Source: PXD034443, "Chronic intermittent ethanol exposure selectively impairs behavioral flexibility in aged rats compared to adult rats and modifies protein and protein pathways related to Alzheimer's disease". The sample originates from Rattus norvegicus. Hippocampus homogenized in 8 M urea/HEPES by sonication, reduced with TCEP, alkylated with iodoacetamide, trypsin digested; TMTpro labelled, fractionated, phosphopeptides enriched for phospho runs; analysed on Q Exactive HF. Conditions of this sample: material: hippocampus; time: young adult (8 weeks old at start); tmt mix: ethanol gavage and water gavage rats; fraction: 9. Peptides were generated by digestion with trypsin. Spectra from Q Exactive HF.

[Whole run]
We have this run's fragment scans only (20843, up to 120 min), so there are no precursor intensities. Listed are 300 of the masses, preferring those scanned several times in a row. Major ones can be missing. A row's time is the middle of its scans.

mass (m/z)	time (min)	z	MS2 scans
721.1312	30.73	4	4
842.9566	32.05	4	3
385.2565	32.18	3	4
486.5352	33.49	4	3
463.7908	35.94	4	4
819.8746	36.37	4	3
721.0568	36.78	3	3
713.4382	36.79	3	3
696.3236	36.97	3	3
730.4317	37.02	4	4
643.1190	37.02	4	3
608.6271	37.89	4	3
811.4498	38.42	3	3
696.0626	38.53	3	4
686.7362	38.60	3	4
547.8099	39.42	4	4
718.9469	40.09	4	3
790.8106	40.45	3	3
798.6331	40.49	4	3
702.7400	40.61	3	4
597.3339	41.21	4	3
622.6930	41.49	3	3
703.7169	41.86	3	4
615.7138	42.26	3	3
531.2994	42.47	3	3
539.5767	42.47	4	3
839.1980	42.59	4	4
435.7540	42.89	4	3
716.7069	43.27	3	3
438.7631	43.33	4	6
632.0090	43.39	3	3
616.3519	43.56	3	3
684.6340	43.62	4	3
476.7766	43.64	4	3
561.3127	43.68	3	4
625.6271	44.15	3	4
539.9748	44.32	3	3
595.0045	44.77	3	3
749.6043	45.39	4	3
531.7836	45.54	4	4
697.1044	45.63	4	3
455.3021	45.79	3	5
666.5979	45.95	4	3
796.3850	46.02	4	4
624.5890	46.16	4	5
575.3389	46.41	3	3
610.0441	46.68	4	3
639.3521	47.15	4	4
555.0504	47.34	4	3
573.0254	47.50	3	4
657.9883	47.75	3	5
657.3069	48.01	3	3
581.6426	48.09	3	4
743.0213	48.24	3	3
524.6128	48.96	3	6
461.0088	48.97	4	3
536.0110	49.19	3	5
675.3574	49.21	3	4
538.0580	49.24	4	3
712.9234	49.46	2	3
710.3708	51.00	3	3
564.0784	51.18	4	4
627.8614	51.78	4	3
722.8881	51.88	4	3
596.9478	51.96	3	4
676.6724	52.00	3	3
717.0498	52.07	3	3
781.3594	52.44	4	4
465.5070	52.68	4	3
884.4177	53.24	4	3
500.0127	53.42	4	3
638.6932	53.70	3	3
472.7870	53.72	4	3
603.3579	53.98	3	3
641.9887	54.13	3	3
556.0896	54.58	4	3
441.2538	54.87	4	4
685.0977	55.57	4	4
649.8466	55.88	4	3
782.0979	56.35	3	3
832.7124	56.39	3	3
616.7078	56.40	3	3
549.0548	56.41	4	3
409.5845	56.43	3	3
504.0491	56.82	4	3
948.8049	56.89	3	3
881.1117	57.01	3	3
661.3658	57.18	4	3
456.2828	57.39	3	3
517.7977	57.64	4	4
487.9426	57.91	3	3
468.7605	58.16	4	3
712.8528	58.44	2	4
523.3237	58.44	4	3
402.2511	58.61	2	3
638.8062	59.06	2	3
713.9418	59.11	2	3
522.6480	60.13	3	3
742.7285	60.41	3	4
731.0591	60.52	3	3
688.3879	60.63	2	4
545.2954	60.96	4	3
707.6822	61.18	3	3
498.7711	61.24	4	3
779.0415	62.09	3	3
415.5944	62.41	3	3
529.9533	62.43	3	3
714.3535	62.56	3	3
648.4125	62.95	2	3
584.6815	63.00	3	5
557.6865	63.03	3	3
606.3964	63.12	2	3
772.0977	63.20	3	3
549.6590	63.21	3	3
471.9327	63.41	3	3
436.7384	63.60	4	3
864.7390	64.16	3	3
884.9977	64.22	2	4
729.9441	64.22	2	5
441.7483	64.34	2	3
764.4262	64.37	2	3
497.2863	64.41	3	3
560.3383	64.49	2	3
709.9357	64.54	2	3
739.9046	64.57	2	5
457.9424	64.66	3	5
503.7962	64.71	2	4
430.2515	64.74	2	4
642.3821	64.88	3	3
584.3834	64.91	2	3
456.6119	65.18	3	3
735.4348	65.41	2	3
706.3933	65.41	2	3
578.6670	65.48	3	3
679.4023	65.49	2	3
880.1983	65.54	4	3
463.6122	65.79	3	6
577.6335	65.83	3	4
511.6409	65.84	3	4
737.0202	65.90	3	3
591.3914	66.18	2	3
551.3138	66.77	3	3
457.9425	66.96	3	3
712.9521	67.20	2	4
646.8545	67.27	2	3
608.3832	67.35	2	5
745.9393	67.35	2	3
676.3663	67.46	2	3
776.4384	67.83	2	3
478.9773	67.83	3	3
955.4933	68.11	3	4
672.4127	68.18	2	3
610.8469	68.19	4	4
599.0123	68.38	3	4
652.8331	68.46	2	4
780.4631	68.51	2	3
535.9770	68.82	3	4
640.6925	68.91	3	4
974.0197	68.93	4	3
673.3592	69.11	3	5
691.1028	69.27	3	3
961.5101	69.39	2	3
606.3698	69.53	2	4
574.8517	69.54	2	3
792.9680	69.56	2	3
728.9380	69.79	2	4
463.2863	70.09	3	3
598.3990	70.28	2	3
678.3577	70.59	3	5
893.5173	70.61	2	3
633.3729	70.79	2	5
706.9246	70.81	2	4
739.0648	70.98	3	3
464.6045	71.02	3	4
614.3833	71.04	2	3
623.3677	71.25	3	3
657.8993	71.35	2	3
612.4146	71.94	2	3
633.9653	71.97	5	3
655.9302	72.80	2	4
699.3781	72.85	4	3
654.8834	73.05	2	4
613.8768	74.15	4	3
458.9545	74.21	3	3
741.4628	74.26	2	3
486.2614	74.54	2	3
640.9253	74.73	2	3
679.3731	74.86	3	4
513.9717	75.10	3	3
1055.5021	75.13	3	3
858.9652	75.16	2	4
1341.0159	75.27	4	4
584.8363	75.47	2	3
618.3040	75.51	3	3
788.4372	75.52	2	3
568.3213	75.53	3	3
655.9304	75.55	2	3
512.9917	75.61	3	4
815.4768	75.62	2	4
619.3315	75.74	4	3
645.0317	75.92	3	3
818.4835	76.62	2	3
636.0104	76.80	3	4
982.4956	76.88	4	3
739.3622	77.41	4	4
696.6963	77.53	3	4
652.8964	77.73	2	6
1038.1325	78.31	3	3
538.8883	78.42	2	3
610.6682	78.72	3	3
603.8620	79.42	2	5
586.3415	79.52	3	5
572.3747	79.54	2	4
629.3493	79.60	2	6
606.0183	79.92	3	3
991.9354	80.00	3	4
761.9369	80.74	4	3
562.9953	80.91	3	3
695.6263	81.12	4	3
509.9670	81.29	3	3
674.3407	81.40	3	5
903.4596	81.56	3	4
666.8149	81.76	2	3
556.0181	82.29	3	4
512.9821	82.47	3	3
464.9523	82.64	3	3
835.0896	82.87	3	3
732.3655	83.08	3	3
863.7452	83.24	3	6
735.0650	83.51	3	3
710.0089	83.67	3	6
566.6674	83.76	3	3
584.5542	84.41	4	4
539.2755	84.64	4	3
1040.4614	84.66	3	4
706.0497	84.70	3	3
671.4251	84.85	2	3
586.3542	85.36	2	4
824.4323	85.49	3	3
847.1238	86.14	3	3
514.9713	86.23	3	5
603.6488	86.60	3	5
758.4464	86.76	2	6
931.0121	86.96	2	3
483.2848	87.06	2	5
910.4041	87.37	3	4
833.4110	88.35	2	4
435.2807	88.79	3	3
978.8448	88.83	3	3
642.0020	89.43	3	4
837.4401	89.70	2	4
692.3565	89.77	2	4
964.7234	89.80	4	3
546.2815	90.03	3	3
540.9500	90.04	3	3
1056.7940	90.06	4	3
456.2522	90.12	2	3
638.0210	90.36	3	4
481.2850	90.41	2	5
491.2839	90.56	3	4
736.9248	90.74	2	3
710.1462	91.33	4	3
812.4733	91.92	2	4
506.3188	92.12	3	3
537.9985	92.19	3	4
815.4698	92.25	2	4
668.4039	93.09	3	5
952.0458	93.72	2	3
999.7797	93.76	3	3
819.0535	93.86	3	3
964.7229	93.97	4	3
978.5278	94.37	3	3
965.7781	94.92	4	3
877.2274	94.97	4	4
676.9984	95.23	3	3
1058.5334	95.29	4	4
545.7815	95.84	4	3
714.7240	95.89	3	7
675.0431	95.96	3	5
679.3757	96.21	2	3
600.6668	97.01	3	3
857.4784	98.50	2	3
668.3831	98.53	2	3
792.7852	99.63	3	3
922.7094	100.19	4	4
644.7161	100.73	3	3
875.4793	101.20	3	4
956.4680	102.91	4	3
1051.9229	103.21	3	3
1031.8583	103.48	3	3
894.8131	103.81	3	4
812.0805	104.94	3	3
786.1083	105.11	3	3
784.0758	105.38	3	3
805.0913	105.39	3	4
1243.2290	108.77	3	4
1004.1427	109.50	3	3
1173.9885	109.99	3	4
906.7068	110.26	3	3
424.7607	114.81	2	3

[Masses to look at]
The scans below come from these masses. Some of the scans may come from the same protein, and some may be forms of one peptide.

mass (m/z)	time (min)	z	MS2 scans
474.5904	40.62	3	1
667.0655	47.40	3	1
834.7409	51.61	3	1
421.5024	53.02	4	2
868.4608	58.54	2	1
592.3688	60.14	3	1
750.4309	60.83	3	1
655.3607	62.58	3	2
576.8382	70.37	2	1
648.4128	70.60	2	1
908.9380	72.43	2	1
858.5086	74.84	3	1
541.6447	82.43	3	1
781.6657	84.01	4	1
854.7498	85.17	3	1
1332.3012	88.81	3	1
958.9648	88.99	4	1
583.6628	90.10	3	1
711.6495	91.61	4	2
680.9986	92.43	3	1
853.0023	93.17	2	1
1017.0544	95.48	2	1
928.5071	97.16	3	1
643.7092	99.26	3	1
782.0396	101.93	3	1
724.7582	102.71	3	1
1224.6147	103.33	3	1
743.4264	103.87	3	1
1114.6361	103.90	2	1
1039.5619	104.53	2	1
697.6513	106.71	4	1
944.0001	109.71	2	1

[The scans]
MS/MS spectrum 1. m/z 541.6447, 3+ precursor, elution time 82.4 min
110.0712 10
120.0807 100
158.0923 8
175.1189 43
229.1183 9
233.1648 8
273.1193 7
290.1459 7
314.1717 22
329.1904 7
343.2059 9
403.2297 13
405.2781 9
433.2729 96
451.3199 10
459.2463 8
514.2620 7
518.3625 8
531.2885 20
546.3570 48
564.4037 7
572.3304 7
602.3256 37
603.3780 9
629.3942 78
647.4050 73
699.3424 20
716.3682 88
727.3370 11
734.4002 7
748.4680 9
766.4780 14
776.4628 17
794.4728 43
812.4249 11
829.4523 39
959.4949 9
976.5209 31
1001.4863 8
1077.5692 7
Ranked matches:
  [+304.2071]-QITFLNAQIDR [99%]
Fragment assignments:
120.08 → imm. F
158.09 → y1-NH3
175.12 → y1
229.12 → int ID
273.12 → y2-NH3
290.15 → y2
403.23 → y3
405.28 → a1
433.27 → b1
514.26 → y4-NH3
518.36 → a2
531.29 → y4
546.36 → b2
602.33 → y5
629.39 → b3-H2O
647.41 → b3
699.34 → y6-NH3
716.37 → y6
766.48 → a4
776.46 → b4-H2O
794.47 → b4
812.42 → y7-NH3
829.45 → y7
959.49 → y8-NH3
976.52 → y8
1077.57 → y9

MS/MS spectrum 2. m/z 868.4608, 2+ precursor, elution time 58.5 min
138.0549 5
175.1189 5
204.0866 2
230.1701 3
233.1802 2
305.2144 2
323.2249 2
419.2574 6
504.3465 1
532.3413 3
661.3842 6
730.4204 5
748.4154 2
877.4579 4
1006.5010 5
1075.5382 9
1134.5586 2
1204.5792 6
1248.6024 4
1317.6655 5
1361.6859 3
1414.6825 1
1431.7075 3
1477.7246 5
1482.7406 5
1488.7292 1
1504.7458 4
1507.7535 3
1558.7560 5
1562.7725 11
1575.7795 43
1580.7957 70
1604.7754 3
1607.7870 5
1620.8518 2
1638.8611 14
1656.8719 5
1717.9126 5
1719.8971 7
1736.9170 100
Ranked matches:
  [+304.2071]-NIESEEQNLVTR [99%]
Fragment assignments:
175.12 → y1
305.21 → tag ion
419.26 → b1
504.35 → a2
532.34 → b2
661.38 → b3
730.42 → y6
748.42 → b4
877.46 → b5
1006.50 → b6
1075.54 → y9
1134.56 → b7
1204.58 → y10
1248.60 → b8
1317.67 → y11
1361.69 → b9

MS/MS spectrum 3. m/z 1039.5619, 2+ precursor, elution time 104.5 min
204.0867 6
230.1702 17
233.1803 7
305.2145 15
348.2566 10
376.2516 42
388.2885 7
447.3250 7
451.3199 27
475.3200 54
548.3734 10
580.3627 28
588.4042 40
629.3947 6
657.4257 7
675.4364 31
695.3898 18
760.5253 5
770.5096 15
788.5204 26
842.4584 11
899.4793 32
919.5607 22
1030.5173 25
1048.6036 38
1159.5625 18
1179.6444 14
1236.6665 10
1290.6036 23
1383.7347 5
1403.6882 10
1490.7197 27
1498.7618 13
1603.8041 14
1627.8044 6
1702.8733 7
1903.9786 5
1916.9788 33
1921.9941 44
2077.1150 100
Ranked matches:
  [+304.2071]-AVISLMEMGFDEK[+304.2071] [99%]
Fragment assignments:
305.21 → tag ion
348.26 → a1
376.25 → b1
447.33 → a2
451.32 → y1
475.32 → b2
580.36 → y2
588.40 → b3
657.43 → b4-H2O
675.44 → b4
695.39 → y3
760.53 → a5
770.51 → b5-H2O
788.52 → b5
842.46 → y4
899.48 → y5
919.56 → b6
1030.52 → y6
1048.60 → b7
1159.56 → y7
1179.64 → b8
1236.67 → b9
1290.60 → y8
1383.73 → b10
1403.69 → y9
1490.72 → y10
1498.76 → b11
1603.80 → y11
1627.80 → b12
1702.87 → y12

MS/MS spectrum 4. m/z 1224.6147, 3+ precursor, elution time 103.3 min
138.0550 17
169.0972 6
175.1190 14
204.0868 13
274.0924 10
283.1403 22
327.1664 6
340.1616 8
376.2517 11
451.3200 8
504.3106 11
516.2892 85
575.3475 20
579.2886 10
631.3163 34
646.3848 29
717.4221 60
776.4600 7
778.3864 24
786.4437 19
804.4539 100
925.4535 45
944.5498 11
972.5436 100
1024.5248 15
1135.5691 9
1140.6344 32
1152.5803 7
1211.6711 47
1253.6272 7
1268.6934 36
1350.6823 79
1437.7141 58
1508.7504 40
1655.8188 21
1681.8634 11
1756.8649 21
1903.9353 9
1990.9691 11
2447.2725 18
Ranked matches:
  [+304.2071]-AQAAASPAPAAGPGQMSFTFASPTQVFFDGANVR [99%]
Fragment assignments:
169.10 → int PA
175.12 → y1
283.14 → int PGQ
327.17 → int PTQ
340.16 → int GPGQ
376.25 → b1
504.31 → b2
516.29 → y5
575.35 → b3
631.32 → y6
646.38 → b4
717.42 → b5
776.46 → a6
778.39 → y7
786.44 → b6-H2O
804.45 → b6
925.45 → y8
944.55 → a8
972.54 → b8
1024.52 → y9
1140.63 → b10
1152.58 → y10
1211.67 → b11
1253.63 → y11
1268.69 → b12
1350.68 → y12
1437.71 → y13
1508.75 → y14
1655.82 → y15
1681.86 → b16
1756.86 → y16
1903.94 → y17
1990.97 → y18

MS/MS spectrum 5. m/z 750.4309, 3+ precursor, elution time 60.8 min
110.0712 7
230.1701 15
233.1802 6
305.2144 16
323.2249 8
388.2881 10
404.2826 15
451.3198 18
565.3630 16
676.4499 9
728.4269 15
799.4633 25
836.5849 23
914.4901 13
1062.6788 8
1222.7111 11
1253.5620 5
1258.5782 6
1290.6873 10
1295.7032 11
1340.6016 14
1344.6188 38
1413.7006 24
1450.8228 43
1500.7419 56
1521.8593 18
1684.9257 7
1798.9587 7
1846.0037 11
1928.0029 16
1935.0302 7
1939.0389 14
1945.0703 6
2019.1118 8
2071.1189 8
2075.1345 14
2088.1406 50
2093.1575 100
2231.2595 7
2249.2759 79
Ranked matches:
  [+304.2071]-VK[+304.2071]PEC[+57.0215]LDAYNK[+304.2071] [99%]
Fragment assignments:
305.21 → tag ion
404.28 → b1
451.32 → y1
565.36 → y2
728.43 → y3
799.46 → y4
836.58 → b2
914.49 → y5
1062.68 → b4
1222.71 → b5
1413.70 → y9
1450.82 → b7
1521.86 → b8
1684.93 → b9
1798.96 → b10
1846.00 → y10
2249.28 → parent

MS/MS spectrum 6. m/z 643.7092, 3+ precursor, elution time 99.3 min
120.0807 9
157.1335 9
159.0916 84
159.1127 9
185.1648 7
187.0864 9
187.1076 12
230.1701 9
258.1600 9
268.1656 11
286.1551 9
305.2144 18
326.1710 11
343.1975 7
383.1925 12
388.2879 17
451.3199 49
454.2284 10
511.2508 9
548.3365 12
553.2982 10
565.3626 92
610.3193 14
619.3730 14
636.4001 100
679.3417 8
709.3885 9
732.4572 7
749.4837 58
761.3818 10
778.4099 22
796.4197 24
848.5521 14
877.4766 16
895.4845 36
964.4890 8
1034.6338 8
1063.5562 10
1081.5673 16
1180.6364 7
Ranked matches:
  VSVGPLDQVWVIANK[+304.2071] [99%]
Fragment assignments:
159.09 → imm. W
159.11 → a2
187.11 → b2
258.16 → int VW-CO
268.17 → b3-H2O
286.16 → int VW
305.21 → tag ion
326.17 → int PLD
343.20 → b4
383.19 → int GPLD
451.32 → y1
454.23 → int PLDQ
548.34 → y2-NH3
553.30 → int PLDQV
565.36 → y2
619.37 → y3-NH3
636.40 → y3
732.46 → y4-NH3
749.48 → y4
778.41 → b8-H2O
796.42 → b8
848.55 → y5
877.48 → b9-H2O
895.48 → b9
1034.63 → y6
1063.56 → b10-H2O
1081.57 → b10
1180.64 → b11

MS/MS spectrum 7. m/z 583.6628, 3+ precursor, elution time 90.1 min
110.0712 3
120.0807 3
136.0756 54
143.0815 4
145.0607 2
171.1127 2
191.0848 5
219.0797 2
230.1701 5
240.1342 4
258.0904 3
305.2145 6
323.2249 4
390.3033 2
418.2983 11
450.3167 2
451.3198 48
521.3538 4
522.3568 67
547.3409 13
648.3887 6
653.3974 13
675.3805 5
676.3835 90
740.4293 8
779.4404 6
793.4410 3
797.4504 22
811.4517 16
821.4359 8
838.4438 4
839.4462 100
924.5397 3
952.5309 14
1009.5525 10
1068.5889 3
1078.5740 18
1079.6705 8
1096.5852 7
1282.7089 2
Ranked matches:
  [+304.2071]-LEEYLGSMAK[+304.2071] [99%]
Fragment assignments:
136.08 → imm. Y
145.06 → int GS
171.11 → int LG
191.08 → int SM-CO
219.08 → int SM
305.21 → tag ion
390.30 → a1
418.30 → b1
451.32 → y1
522.36 → y2
547.34 → b2
648.39 → a3
653.40 → y3
676.38 → b3
740.43 → y4
779.44 → y5-H2O
797.45 → y5
811.45 → a4
821.44 → b4-H2O
839.45 → b4
924.54 → a5
952.53 → b5
1009.55 → b6
1068.59 → a7
1078.57 → b7-H2O
1096.59 → b7

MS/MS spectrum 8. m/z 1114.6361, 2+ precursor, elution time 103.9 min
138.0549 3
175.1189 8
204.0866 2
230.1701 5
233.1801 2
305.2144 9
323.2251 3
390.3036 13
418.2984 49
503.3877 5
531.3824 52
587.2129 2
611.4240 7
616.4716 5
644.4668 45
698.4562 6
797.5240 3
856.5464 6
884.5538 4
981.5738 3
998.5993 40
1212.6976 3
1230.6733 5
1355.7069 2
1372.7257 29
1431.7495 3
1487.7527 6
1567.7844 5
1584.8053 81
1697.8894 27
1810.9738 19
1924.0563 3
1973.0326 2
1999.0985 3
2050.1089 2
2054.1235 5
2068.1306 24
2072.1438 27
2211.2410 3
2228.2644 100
Ranked matches:
  [+304.2071]-LILPDC[+57.0215]VDNSVSPIILR [99%]
Fragment assignments:
175.12 → y1
305.21 → tag ion
390.30 → a1
418.30 → b1
503.39 → a2
531.38 → b2
587.21 → int PDC[+57.0215]VD
611.42 → y5
616.47 → a3
644.47 → b3
698.46 → y6
797.52 → y7
856.55 → b5
884.55 → y8
981.57 → y9-NH3
998.60 → y9
1212.70 → y11
1230.67 → b8
1355.71 → y12-NH3
1372.73 → y12
1431.75 → b10
1487.75 → y13
1567.78 → y14-NH3
1584.81 → y14
1697.89 → y15
1810.97 → y16
1924.06 → b15-NH3
2228.26 → parent

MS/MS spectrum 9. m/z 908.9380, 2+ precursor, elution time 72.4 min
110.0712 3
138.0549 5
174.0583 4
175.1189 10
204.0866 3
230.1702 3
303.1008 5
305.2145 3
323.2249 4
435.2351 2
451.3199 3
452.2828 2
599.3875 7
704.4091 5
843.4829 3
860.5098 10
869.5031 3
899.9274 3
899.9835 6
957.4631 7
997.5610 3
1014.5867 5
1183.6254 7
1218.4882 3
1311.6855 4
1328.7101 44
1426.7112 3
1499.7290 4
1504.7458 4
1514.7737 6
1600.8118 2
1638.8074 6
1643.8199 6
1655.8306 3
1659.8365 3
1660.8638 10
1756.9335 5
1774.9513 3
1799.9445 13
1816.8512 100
Ranked matches:
  [+42.0106]-MEADGAGEQMRPLLTR [90%]
Fragment assignments:
174.06 → b1
175.12 → y1
303.10 → b2
599.39 → y5
869.50 → y7-NH3
899.93 → parent-H2O 2+
997.56 → y8-NH3
1014.59 → y8
1183.63 → y10-NH3
1218.49 → b11
1311.69 → y12-NH3
1328.71 → y12
1426.71 → y13-NH3
1514.77 → y14
1643.82 → y15

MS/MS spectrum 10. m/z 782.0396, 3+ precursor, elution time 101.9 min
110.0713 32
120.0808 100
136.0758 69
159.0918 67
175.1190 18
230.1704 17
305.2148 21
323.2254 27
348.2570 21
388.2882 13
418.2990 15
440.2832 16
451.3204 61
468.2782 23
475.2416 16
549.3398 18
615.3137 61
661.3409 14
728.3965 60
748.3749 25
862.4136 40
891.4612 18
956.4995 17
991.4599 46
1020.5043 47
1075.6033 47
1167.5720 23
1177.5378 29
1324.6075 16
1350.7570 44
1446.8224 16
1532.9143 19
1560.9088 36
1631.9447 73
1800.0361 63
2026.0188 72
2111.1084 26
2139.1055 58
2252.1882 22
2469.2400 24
Ranked matches:
  [+304.2071]-YM[+15.9949]IYEFWENSSVWNR [99%]
Fragment assignments:
120.08 → imm. F
136.08 → imm. Y
159.09 → imm. W
175.12 → y1
305.21 → tag ion
440.28 → a1
468.28 → b1
475.24 → y3
615.31 → b2
661.34 → y5
728.40 → b3
748.37 → y6
862.41 → y7
891.46 → b4
956.50 → b5-CH4SO
991.46 → y8
1020.50 → b5
1167.57 → b6
1177.54 → y9
1324.61 → y10

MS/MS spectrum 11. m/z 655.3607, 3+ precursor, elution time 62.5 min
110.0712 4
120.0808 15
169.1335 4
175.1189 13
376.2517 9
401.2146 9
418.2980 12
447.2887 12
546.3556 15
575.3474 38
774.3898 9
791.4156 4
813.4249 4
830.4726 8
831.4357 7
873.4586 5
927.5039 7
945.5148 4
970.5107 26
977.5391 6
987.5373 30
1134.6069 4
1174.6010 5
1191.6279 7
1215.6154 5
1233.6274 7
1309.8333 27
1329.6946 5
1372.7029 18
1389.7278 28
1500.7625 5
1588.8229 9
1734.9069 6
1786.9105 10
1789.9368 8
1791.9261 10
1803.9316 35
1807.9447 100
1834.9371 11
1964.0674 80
Ranked matches:
  [+304.2071]-AAQPTGFPVFSRPER [99%]
Fragment assignments:
120.08 → imm. F
175.12 → y1
376.25 → b1
401.21 → y3
447.29 → b2
575.35 → b3
774.39 → y6-NH3
791.42 → y6
830.47 → b6
873.46 → y7-NH3
970.51 → y8-NH3
977.54 → b7
987.54 → y8
1134.61 → y9
1174.60 → y10-NH3
1191.63 → y10
1372.70 → y12-NH3
1389.73 → y12
1500.76 → y13-NH3
1588.82 → y14
1964.07 → parent

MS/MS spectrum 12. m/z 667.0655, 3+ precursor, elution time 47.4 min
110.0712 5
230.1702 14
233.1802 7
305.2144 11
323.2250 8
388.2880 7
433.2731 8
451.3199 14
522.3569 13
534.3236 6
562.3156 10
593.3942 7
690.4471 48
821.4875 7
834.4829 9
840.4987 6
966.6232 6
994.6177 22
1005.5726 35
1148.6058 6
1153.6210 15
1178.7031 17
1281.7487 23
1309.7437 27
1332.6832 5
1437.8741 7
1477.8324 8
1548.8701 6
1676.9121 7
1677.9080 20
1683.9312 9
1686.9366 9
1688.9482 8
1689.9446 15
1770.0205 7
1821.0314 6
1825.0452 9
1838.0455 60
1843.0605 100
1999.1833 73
Ranked matches:
  [+304.2071]-QEK[+304.2071]PSMPAAK[+304.2071] [99%]
Fragment assignments:
305.21 → tag ion
433.27 → b1
451.32 → y1
522.36 → y2
534.32 → a2
562.32 → b2
593.39 → y3
690.45 → y4
821.49 → y5
966.62 → a3
994.62 → b3
1005.57 → y7
1178.70 → b5
1281.75 → a6
1309.74 → b6
1437.87 → y8
1477.83 → b8
1548.87 → b9
1999.18 → parent

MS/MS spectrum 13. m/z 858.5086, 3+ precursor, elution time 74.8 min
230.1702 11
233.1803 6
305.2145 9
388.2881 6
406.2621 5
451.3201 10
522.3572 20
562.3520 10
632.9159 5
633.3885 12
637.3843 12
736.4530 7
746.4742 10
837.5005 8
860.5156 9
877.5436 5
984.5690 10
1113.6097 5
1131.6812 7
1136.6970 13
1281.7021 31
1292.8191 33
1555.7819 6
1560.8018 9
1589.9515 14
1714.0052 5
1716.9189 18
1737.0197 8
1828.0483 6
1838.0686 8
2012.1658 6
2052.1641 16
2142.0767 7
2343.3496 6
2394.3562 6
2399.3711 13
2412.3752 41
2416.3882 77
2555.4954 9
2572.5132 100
Ranked matches:
  [+304.2071]-TGVAINK[+304.2071]PAEFTVDAK[+304.2071] [99%]
Fragment assignments:
305.21 → tag ion
406.26 → b1
451.32 → y1
522.36 → y2
562.35 → b3
633.39 → b4
637.38 → y3
736.45 → y4
746.47 → b5
837.50 → y5
860.52 → b6
984.57 → y6
1113.61 → y7
1281.70 → y9
1292.82 → b7
1589.95 → b10
1714.01 → y10
1737.02 → b11
1828.05 → y11
1838.07 → b12
2012.17 → y13
2052.16 → b14

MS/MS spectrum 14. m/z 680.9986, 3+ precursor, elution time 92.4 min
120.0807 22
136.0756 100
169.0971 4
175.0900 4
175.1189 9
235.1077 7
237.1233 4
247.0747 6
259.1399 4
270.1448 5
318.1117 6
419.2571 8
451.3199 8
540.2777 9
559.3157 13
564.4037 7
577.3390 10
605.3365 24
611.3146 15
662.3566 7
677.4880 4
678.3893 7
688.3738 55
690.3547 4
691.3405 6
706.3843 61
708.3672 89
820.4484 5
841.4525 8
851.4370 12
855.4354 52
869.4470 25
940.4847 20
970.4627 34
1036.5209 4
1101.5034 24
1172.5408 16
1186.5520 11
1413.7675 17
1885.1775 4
Ranked matches:
  [+304.2071]-GGWTYAMDFPATYTR [99%]
Fragment assignments:
120.08 → imm. F
136.08 → imm. Y
169.10 → int PA
175.12 → y1
235.11 → int YA
247.07 → int MD
259.14 → y2-NH3
270.14 → int PAT
318.11 → int AMD
419.26 → b2
540.28 → y4
577.34 → a3
605.34 → b3
611.31 → y5
678.39 → a4
688.37 → b4-H2O
690.35 → y6-H2O
691.34 → y6-NH3
706.38 → b4
708.37 → y6
841.45 → a5
851.44 → b5-H2O
855.44 → y7
869.45 → b5
940.48 → b6
970.46 → y8
1101.50 → y9
1172.54 → y10
1186.55 → b8

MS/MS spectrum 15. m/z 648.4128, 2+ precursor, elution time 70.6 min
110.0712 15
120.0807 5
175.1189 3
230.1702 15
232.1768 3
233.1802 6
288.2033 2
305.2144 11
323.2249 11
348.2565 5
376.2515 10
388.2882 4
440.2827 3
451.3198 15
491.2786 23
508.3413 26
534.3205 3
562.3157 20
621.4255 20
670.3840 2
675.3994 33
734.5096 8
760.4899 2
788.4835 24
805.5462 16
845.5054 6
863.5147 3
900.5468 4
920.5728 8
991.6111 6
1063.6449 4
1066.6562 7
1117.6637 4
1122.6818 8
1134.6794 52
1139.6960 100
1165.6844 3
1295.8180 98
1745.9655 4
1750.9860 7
Ranked matches:
  [+304.2071]-ADALLGK[+304.2071] [90%]
  [+304.2071]-ADAIIGK[+304.2071] [10%]
Fragment assignments for the leading candidate:
305.21 → tag ion
348.26 → a1
376.25 → b1
451.32 → y1
491.28 → b2
508.34 → y2
534.32 → a3
562.32 → b3
621.43 → y3
675.40 → b4
734.51 → y4
760.49 → a5
788.48 → b5
805.55 → y5
845.51 → b6
920.57 → y6
1295.82 → parent

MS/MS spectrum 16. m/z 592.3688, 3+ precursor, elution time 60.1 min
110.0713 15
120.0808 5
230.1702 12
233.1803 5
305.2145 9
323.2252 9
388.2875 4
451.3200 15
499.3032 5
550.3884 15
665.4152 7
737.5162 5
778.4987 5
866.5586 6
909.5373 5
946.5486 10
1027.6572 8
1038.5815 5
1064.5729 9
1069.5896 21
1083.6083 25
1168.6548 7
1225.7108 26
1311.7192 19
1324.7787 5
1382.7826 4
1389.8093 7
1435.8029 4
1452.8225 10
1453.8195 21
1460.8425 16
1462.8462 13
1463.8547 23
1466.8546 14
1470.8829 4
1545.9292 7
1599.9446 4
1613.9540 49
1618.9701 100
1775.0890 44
Ranked matches:
  [+304.2071]-K[+304.2071]EMLDVK[+304.2071] [99%]
Fragment assignments:
305.21 → tag ion
451.32 → y1
499.30 → b3 2+
550.39 → y2
665.42 → y3
737.52 → b1
778.50 → y4
866.56 → b2
909.54 → y5
1038.58 → y6
1225.71 → b5
1324.78 → b6
1775.09 → parent

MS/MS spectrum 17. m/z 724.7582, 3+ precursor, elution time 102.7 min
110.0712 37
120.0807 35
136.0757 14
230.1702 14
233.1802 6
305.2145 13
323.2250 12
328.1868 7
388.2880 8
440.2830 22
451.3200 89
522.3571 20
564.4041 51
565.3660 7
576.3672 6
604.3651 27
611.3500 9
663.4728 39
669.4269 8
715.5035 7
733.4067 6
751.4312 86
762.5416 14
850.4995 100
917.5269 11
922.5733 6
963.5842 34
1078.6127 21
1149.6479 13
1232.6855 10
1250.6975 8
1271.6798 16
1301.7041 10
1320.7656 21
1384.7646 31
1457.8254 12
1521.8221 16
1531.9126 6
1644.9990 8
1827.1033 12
Ranked matches:
  [+304.2071]-EGIFVIDATC[+57.0215]VVIK[+304.2071] [99%]
Fragment assignments:
120.08 → imm. F
305.21 → tag ion
328.19 → int VID
451.32 → y1
564.40 → y2
576.37 → a3
604.37 → b3
663.47 → y3
751.43 → b4
762.54 → y4
850.50 → b5
922.57 → y5
963.58 → b6
1078.61 → b7
1149.65 → b8
1232.69 → b9-H2O
1250.70 → b9

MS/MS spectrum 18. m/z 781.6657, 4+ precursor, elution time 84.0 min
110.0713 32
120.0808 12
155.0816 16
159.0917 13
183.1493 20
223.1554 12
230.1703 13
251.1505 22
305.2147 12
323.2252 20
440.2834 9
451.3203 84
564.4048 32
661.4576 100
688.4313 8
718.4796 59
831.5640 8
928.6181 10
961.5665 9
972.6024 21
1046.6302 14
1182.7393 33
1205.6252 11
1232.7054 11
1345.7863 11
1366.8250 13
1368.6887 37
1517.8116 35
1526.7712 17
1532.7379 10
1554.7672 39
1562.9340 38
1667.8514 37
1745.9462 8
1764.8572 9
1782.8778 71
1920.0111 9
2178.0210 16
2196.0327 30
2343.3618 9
Ranked matches:
  [+304.2071]-HLGQTSNYYWIDPDGSGPLGPLK[+304.2071] [99%]
Fragment assignments:
110.07 → imm. H
155.08 → int GP
159.09 → imm. W
305.21 → tag ion
451.32 → y1
564.40 → y2
661.46 → y3
718.48 → y4
831.56 → y5
928.62 → y6
1205.63 → b8
1368.69 → b9
1526.77 → a10
1554.77 → b10
1667.85 → b11
1764.86 → b12-H2O
1782.88 → b12
2178.02 → b17-H2O
2196.03 → b17

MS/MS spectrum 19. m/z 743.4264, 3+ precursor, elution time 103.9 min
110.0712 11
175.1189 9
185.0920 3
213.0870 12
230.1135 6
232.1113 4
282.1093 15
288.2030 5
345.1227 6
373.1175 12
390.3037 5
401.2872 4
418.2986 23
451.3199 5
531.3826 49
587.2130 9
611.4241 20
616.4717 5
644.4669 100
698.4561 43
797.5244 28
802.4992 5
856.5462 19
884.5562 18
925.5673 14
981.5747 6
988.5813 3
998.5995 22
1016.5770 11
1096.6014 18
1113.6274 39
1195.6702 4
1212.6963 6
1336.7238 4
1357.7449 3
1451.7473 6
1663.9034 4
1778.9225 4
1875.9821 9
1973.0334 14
The same neutral mass as scan 8, at another charge and at about the same time. Shared peaks include that scan's b5, y1, y5, y6, y7, y8, y9 and y11.
Ranked matches:
  [+304.2071]-LILPDC[+57.0215]VDNSVSPIILR [99%]
Fragment assignments:
175.12 → y1
185.09 → int SP
213.09 → int PD
288.20 → y2
373.12 → int PDC[+57.0215]
390.30 → a1
401.29 → y3
418.30 → b1
531.38 → b2
587.21 → int PDC[+57.0215]VD
611.42 → y5
616.47 → a3
644.47 → b3
698.46 → y6
797.52 → y7
856.55 → b5
884.56 → y8
981.57 → y9-NH3
988.58 → a6
998.60 → y9
1016.58 → b6
1096.60 → y10-NH3
1113.63 → y10
1195.67 → y11-NH3
1212.70 → y11

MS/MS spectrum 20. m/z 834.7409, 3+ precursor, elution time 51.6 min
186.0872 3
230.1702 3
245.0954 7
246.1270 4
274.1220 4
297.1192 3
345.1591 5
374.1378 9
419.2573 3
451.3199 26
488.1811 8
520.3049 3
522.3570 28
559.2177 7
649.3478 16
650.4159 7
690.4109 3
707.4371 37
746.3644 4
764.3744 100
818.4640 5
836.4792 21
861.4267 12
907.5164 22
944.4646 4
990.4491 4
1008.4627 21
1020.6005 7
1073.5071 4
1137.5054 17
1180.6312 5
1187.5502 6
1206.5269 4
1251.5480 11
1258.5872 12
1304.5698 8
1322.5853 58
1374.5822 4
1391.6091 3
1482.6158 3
Ranked matches:
  [+304.2071]-NTEDPM[+15.9949]ENAC[+57.0215]LAEGQAK[+304.2071] [99%]
Fragment assignments:
186.09 → int NA
245.10 → int PM[+15.9949]
246.13 → int C[+57.0215]L-CO
274.12 → int C[+57.0215]L
345.16 → int AC[+57.0215]L
374.14 → int PM[+15.9949]E
419.26 → b1
451.32 → y1
488.18 → int PM[+15.9949]EN
520.30 → b2
522.36 → y2
559.22 → int PM[+15.9949]ENA
649.35 → b3
650.42 → y3
690.41 → y4-NH3
707.44 → y4
746.36 → b4-H2O
764.37 → b4
818.46 → y5-H2O
836.48 → y5
861.43 → b5
907.52 → y6
944.46 → b6-CH4SO
990.45 → b6-H2O
1008.46 → b6
1020.60 → y7
1073.51 → b7-CH4SO
1137.51 → b7
1180.63 → y8
1187.55 → b8-CH4SO
1251.55 → b8
1258.59 → b9-CH4SO
1304.57 → b9-H2O
1322.59 → b9
1482.62 → b10

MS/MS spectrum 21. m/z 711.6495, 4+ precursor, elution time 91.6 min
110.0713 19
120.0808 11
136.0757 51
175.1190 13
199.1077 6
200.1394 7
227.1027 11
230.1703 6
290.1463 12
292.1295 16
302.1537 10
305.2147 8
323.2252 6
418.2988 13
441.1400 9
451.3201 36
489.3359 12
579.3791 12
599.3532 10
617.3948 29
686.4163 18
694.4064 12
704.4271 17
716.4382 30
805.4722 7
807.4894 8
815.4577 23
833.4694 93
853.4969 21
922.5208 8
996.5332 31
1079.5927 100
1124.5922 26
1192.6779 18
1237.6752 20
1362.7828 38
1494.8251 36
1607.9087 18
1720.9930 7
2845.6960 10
Ranked matches:
  [+304.2071]-LAQSEYQLLMGIIPEHHQK[+304.2071] [99%]
Fragment assignments:
110.07 → imm. H
136.08 → imm. Y
199.11 → int PE-CO
227.10 → int PE
292.13 → int YQ
302.15 → int LMG
305.21 → tag ion
418.30 → b1
451.32 → y1
489.34 → b2
579.38 → y2
617.39 → b3
686.42 → b4-H2O
704.43 → b4
716.44 → y3
805.47 → a5
815.46 → b5-H2O
833.47 → b5
853.50 → y4
996.53 → b6
1079.59 → y6
1124.59 → b7
1192.68 → y7
1237.68 → b8
1362.78 → y9

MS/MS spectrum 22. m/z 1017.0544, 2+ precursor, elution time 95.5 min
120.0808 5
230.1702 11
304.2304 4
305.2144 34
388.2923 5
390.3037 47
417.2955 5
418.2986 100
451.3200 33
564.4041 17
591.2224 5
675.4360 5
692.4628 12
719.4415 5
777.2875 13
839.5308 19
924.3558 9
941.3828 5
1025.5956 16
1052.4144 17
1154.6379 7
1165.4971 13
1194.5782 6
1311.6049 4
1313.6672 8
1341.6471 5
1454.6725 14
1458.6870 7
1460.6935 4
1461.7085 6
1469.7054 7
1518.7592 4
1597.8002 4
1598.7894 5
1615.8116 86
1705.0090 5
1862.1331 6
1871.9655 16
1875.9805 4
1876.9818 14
Ranked matches:
  [+304.2071]-IPGFC[+57.0215]EGEFQIK[+304.2071] [99%]
Fragment assignments:
120.08 → imm. F
305.21 → tag ion
390.30 → a1
418.30 → b1
451.32 → y1
564.40 → y2
591.22 → int PGFC[+57.0215]E
675.44 → y3-NH3
692.46 → y3
719.44 → b4
839.53 → y4
1025.60 → y6
1154.64 → y7
1194.58 → b8
1341.65 → b9
1469.71 → b10
1518.76 → y10
1597.80 → y11-H2O
1598.79 → y11-NH3
1615.81 → y11

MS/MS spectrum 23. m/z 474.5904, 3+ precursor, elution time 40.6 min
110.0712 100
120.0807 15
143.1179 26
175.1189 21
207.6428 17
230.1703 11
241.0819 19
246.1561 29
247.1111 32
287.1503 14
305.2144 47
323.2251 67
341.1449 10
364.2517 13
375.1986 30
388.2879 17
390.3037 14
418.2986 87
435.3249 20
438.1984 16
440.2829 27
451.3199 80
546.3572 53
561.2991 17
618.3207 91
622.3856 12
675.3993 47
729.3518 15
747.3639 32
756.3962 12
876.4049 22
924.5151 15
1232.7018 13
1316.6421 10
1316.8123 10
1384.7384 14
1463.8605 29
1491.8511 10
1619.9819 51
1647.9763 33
Ranked matches:
  [+304.2071]-LQEEGSVEAR [99%]
Fragment assignments:
175.12 → y1
246.16 → y2
305.21 → tag ion
375.20 → y3
390.30 → a1
418.30 → b1
546.36 → b2
561.30 → y5
618.32 → y6
675.40 → b3
729.35 → y7-H2O
747.36 → y7
876.40 → y8

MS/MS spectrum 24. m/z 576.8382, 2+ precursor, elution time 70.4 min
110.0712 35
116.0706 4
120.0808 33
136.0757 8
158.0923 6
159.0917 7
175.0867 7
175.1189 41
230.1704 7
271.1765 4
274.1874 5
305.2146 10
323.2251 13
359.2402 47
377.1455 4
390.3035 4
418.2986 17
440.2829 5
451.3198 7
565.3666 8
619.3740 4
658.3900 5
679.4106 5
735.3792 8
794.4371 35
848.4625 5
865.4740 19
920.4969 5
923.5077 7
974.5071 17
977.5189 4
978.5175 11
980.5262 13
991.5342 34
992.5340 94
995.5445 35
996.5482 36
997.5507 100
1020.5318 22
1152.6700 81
Ranked matches:
  [+304.2071]-LFNDAIR [99%]
Fragment assignments:
120.08 → imm. F
158.09 → y1-NH3
175.12 → y1
271.18 → y2-NH3
305.21 → tag ion
359.24 → y3
377.15 → int FND
390.30 → a1
418.30 → b1
565.37 → b2
679.41 → b3
735.38 → y6
794.44 → b4
865.47 → b5
1152.67 → parent

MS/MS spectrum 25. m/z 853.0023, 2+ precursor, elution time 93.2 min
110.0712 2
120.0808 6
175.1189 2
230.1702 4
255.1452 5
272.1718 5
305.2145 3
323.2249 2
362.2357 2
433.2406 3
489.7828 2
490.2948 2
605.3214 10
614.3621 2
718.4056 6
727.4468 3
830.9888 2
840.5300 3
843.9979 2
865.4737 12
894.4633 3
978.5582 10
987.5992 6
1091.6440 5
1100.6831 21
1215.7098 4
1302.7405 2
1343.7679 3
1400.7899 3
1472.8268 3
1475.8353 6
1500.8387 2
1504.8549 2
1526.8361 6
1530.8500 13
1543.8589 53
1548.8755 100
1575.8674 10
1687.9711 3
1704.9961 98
Ranked matches:
  [+304.2071]-GQDIFIIQTIPR [99%]
Fragment assignments:
120.08 → imm. F
175.12 → y1
255.15 → y2-NH3
272.17 → y2
305.21 → tag ion
362.24 → b1
490.29 → b2
605.32 → b3
614.36 → y5
718.41 → b4
727.45 → y6
840.53 → y7
844.00 → parent-H2O 2+
865.47 → b5
978.56 → b6
987.60 → y8
1091.64 → b7
1100.68 → y9
1215.71 → y10
1302.74 → b9-H2O
1343.77 → y11
1705.00 → parent

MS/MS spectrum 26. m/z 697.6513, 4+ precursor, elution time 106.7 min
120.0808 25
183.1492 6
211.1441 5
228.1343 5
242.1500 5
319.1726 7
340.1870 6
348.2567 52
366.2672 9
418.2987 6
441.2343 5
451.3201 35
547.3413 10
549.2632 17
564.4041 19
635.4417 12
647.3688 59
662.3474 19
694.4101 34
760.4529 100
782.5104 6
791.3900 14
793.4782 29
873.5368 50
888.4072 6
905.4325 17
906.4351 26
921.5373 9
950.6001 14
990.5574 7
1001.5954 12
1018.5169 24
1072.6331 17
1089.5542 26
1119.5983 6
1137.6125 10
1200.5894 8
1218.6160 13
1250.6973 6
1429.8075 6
Ranked matches:
  [+304.2071]-ELFVQSEIFPLETPAFAIK[+304.2071] [99%]
Fragment assignments:
120.08 → imm. F
183.15 → int PL-CO
211.14 → int PL
228.13 → int VQ
340.19 → int PLE
441.23 → int PLET
451.32 → y1
547.34 → b2
564.40 → y2
635.44 → y3
694.41 → b3
760.45 → y11-H2O 2+
782.51 → y4
793.48 → b4
921.54 → b5
950.60 → y6
990.56 → b6-H2O
1119.60 → b7-H2O
1137.61 → b7
1250.70 → b8

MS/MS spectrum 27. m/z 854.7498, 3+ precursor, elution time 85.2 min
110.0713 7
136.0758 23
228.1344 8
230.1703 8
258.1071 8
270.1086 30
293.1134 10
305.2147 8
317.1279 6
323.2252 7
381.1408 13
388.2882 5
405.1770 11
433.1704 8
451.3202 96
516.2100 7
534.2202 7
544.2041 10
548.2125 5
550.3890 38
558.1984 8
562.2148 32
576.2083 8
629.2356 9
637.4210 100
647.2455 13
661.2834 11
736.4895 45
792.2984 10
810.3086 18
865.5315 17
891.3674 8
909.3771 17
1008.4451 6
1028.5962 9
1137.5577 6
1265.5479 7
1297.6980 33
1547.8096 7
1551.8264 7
Ranked matches:
  DGSC[+57.0215]GVAYVVQEPGDYEVSVK[+304.2071] [99%]
Fragment assignments:
136.08 → imm. Y
228.13 → int VQ
258.11 → int QE
270.11 → int PGD
293.11 → int YE
305.21 → tag ion
317.13 → int C[+57.0215]GV
433.17 → int PGDY
451.32 → y1
548.21 → a6
550.39 → y2
558.20 → b6-H2O
562.21 → int PGDYE
576.21 → b6
629.24 → b7-H2O
637.42 → y3
647.25 → b7
661.28 → int PGDYEV
736.49 → y4
792.30 → b8-H2O
810.31 → b8
865.53 → y5
891.37 → b9-H2O
909.38 → b9
1008.45 → b10
1028.60 → y6
1265.55 → b12
1297.70 → y9

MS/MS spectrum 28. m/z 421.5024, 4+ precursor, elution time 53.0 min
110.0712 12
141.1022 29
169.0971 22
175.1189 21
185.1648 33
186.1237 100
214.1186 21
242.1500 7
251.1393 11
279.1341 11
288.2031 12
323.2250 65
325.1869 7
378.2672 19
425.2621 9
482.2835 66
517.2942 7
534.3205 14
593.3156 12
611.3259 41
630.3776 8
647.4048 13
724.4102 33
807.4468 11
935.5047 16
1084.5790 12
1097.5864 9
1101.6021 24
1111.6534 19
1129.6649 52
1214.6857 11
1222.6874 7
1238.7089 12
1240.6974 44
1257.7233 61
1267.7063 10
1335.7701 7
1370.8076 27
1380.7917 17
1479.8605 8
Ranked matches:
  [+304.2071]-NVVLQTLEGHLR [99%]
Fragment assignments:
110.07 → imm. H
175.12 → y1
288.20 → y2
425.26 → y3
482.28 → y4
593.32 → y5-H2O
611.33 → y5
724.41 → y6
807.45 → y7-H2O
935.50 → y8-H2O

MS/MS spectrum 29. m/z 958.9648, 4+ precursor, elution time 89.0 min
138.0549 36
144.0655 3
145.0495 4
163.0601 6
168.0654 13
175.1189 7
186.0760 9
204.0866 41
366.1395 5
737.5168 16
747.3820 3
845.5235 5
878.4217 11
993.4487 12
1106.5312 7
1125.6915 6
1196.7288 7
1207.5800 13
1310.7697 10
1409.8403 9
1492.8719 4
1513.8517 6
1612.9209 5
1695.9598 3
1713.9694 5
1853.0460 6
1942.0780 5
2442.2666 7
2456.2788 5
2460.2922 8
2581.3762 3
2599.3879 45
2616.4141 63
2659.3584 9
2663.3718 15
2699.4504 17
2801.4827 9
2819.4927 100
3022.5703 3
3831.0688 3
Ranked matches:
  [+304.2071]-K[+304.2071]PGSFAN[+1216.4229]VTIDMC[+57.0215]AIIDR [90%]
Fragment assignments:
138.05 → HexNAc fragment
144.07 → HexNAc fragment
168.07 → HexNAc-2H2O
175.12 → y1
186.08 → HexNAc-H2O
204.09 → HexNAc
366.14 → HexHexNAc
737.52 → b1
747.38 → y6
878.42 → y7
993.45 → y8
1106.53 → y9
1125.69 → b5
1196.73 → b6
1207.58 → y10
1310.77 → b7
1409.84 → b8
1492.87 → b9-H2O
2616.41 → Y0
2819.49 → Y1
3022.57 → Y2

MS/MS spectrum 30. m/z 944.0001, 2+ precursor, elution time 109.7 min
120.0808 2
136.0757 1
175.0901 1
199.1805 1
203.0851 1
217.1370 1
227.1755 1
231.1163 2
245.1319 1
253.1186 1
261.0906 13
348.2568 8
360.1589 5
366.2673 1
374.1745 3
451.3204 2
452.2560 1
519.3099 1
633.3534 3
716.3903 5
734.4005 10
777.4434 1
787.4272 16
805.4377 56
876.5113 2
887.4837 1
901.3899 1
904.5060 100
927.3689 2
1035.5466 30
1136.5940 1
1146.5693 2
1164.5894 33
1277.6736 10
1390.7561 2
Ranked matches:
  [+304.2071]-DVNTAVMELLIMAY [99%]
Fragment assignments:
136.08 → imm. Y
175.09 → int MA-CO
199.18 → int LL-CO
203.09 → int MA
217.14 → int IM-CO
227.18 → int LL
231.12 → int VM
245.13 → int IM
253.12 → y2
261.09 → int ME
360.16 → int VME
374.17 → int MEL
519.31 → b2
633.35 → b3
716.39 → b4-H2O
734.40 → b4
777.44 → a5
787.43 → b5-H2O
805.44 → b5
876.51 → a6
887.48 → b6-NH3
904.51 → b6
1035.55 → b7
1136.59 → a8
1146.57 → b8-H2O
1164.59 → b8
1277.67 → b9
1390.76 → b10

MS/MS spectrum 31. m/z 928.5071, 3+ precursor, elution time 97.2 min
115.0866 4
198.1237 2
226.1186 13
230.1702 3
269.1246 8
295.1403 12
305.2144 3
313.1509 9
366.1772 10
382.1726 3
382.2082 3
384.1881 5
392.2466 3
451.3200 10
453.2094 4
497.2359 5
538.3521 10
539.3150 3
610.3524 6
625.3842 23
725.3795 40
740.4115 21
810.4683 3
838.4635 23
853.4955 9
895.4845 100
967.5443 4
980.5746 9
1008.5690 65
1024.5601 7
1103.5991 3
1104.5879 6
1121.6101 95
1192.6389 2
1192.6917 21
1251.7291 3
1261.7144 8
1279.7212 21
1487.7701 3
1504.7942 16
Ranked matches:
  [+304.2071]-SFADIGILASPQSAPGNLDSSK[+304.2071] [99%]
Fragment assignments:
198.12 → int PQ-CO
226.12 → int PQ
269.12 → int PGN
295.14 → int SPQ-H2O
305.21 → tag ion
313.15 → int SPQ
382.21 → int PGNL
384.19 → int ASPQ
392.25 → b1
451.32 → y1
497.24 → int PGNLD
538.35 → y2
539.32 → b2
610.35 → b3
625.38 → y3
725.38 → b4
740.41 → y4
810.47 → a5
838.46 → b5
853.50 → y5
895.48 → b6
967.54 → y6
980.57 → a7
1008.57 → b7
1024.56 → y7
1103.60 → y8-H2O
1104.59 → y8-NH3
1121.61 → y8
1192.64 → y9
1192.69 → b9
1251.73 → a10
1261.71 → b10-H2O
1279.72 → b10
1487.77 → y12-NH3
1504.79 → y12

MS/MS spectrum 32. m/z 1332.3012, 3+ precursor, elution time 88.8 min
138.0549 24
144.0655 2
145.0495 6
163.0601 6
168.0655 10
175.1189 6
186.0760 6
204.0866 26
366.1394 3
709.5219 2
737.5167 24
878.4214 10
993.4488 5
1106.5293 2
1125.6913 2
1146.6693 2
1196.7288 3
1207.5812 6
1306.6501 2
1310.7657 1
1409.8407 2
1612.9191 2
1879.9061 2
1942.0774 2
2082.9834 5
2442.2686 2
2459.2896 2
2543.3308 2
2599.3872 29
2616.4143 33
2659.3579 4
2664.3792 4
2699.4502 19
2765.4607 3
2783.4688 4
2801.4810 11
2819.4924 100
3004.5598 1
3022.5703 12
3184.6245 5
Ranked matches:
  [+304.2071]-K[+304.2071]PGSFAN[+1378.4757]VTIDMC[+57.0215]AIIDR [90%]
Fragment assignments:
138.05 → HexNAc fragment
144.07 → HexNAc fragment
168.07 → HexNAc-2H2O
175.12 → y1
186.08 → HexNAc-H2O
204.09 → HexNAc
366.14 → HexHexNAc
709.52 → a1
737.52 → b1
878.42 → y7
993.45 → y8
1106.53 → y9
1125.69 → b5
1196.73 → b6
1207.58 → y10
1306.65 → y11
1310.77 → b7
1409.84 → b8
1879.91 → y17
2616.41 → Y0
2819.49 → Y1
3022.57 → Y2
3184.62 → Y3

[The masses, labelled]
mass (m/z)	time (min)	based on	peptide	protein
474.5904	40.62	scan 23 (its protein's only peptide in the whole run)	[+304.2071]-LQEEGSVEAR	Ccdc124 (rests on one peptide)
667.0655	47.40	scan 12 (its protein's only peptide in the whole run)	[+304.2071]-QEK[+304.2071]PSMPAAK[+304.2071]	Cast (rests on one peptide)
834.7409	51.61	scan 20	[+304.2071]-NTEDPM[+15.9949]ENAC[+57.0215]LAEGQAK[+304.2071]	Tecpr1
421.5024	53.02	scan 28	[+304.2071]-NVVLQTLEGHLR	Flot2
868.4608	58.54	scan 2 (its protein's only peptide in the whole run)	[+304.2071]-NIESEEQNLVTR	Lbr (rests on one peptide)
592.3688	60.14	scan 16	[+304.2071]-K[+304.2071]EMLDVK[+304.2071]	Flot2
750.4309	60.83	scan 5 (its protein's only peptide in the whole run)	[+304.2071]-VK[+304.2071]PEC[+57.0215]LDAYNK[+304.2071]	Nipsnap2 (rests on one peptide)
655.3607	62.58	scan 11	[+304.2071]-AAQPTGFPVFSRPER	Ddn
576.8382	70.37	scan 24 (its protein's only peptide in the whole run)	[+304.2071]-LFNDAIR	Rabl2 (rests on one peptide)
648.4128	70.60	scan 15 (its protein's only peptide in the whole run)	[+304.2071]-ADALLGK[+304.2071]	Wwp1 (rests on one peptide)
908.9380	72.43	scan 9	[+42.0106]-MEADGAGEQMRPLLTR	Slc4a7
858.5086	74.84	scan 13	[+304.2071]-TGVAINK[+304.2071]PAEFTVDAK[+304.2071]	Flna
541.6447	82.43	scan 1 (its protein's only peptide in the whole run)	[+304.2071]-QITFLNAQIDR	Rgs6 (rests on one peptide)
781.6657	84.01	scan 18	[+304.2071]-HLGQTSNYYWIDPDGSGPLGPLK[+304.2071]	Cntnap2
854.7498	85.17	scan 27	DGSC[+57.0215]GVAYVVQEPGDYEVSVK[+304.2071]	Flna
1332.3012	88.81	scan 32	[+304.2071]-K[+304.2071]PGSFAN[+1378.4757]VTIDMC[+57.0215]AIIDR	Cntnap2
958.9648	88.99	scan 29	[+304.2071]-K[+304.2071]PGSFAN[+1216.4229]VTIDMC[+57.0215]AIIDR	Cntnap2
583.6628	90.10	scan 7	[+304.2071]-LEEYLGSMAK[+304.2071]	Exoc7
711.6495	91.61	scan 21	[+304.2071]-LAQSEYQLLMGIIPEHHQK[+304.2071]	Exoc7
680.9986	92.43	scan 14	[+304.2071]-GGWTYAMDFPATYTR	Tecpr1
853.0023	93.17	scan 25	[+304.2071]-GQDIFIIQTIPR	Prpsap1
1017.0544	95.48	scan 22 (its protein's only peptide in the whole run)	[+304.2071]-IPGFC[+57.0215]EGEFQIK[+304.2071]	Serinc3 (rests on one peptide)
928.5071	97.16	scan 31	[+304.2071]-SFADIGILASPQSAPGNLDSSK[+304.2071]	Slc4a7
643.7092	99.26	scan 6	VSVGPLDQVWVIANK[+304.2071]	Tecpr1
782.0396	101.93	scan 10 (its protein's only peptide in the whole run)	[+304.2071]-YM[+15.9949]IYEFWENSSVWNR	Necab1 (rests on one peptide)
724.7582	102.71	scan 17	[+304.2071]-EGIFVIDATC[+57.0215]VVIK[+304.2071]	Ddn
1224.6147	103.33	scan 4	[+304.2071]-AQAAASPAPAAGPGQMSFTFASPTQVFFDGANVR	Atp5f1d
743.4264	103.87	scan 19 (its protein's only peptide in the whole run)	[+304.2071]-LILPDC[+57.0215]VDNSVSPIILR	Itgam (rests on one peptide)
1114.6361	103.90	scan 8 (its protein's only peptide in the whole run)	[+304.2071]-LILPDC[+57.0215]VDNSVSPIILR	Itgam (rests on one peptide)
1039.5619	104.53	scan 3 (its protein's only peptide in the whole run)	[+304.2071]-AVISLMEMGFDEK[+304.2071]	Ubac1 (rests on one peptide)
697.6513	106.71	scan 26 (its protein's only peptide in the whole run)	[+304.2071]-ELFVQSEIFPLETPAFAIK[+304.2071]	Gmps (rests on one peptide)
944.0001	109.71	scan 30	[+304.2071]-DVNTAVMELLIMAY	Prpsap1

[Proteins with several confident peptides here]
- Scans 6, 14 and 20: 3 peptides of Tectonin beta-propeller repeat-containing protein 1 (Tecpr1, Q3ZBA0). These scans cover residues 136-150, 454-470 and 1086-1100 of its 1166 residues.
- Scans 7 and 21: 2 peptides of Exocyst complex component 7 (Exoc7, O54922). These scans cover residues 109-118 and 292-310 of its 653 residues.
- Scans 9 and 31: 2 peptides of Anion exchange protein (Slc4a7, A0A0K0WYI6). These scans cover residues 1-16 and 238-259 of its 1118 residues.
- Scans 11 and 17: 2 peptides of Dendrin (Ddn, P50617). These scans cover residues 153-167 and 448-461 of its 707 residues.
- Scans 13 and 27: 2 peptides of Filamin A (Flna, A0A8I5ZV49). These scans cover residues 685-700 and 2290-2310 of its 2647 residues.
- Scans 16 and 28: 2 peptides of Flotillin-2 (Flot2, Q9Z2S9). These scans cover residues 101-112 and 199-205 of its 428 residues.
- Scans 18, 29 and 32: 2 peptides of Contactin associated protein 2 (Cntnap2, A0A8I6GH02). These scans cover residues 540-557 and 604-626 of its 1332 residues.
- Scans 25 and 30: 2 peptides of Phosphoribosyl pyrophosphate synthase-associated protein 1 (Prpsap1, Q63468). These scans cover residues 57-82 of its 356 residues.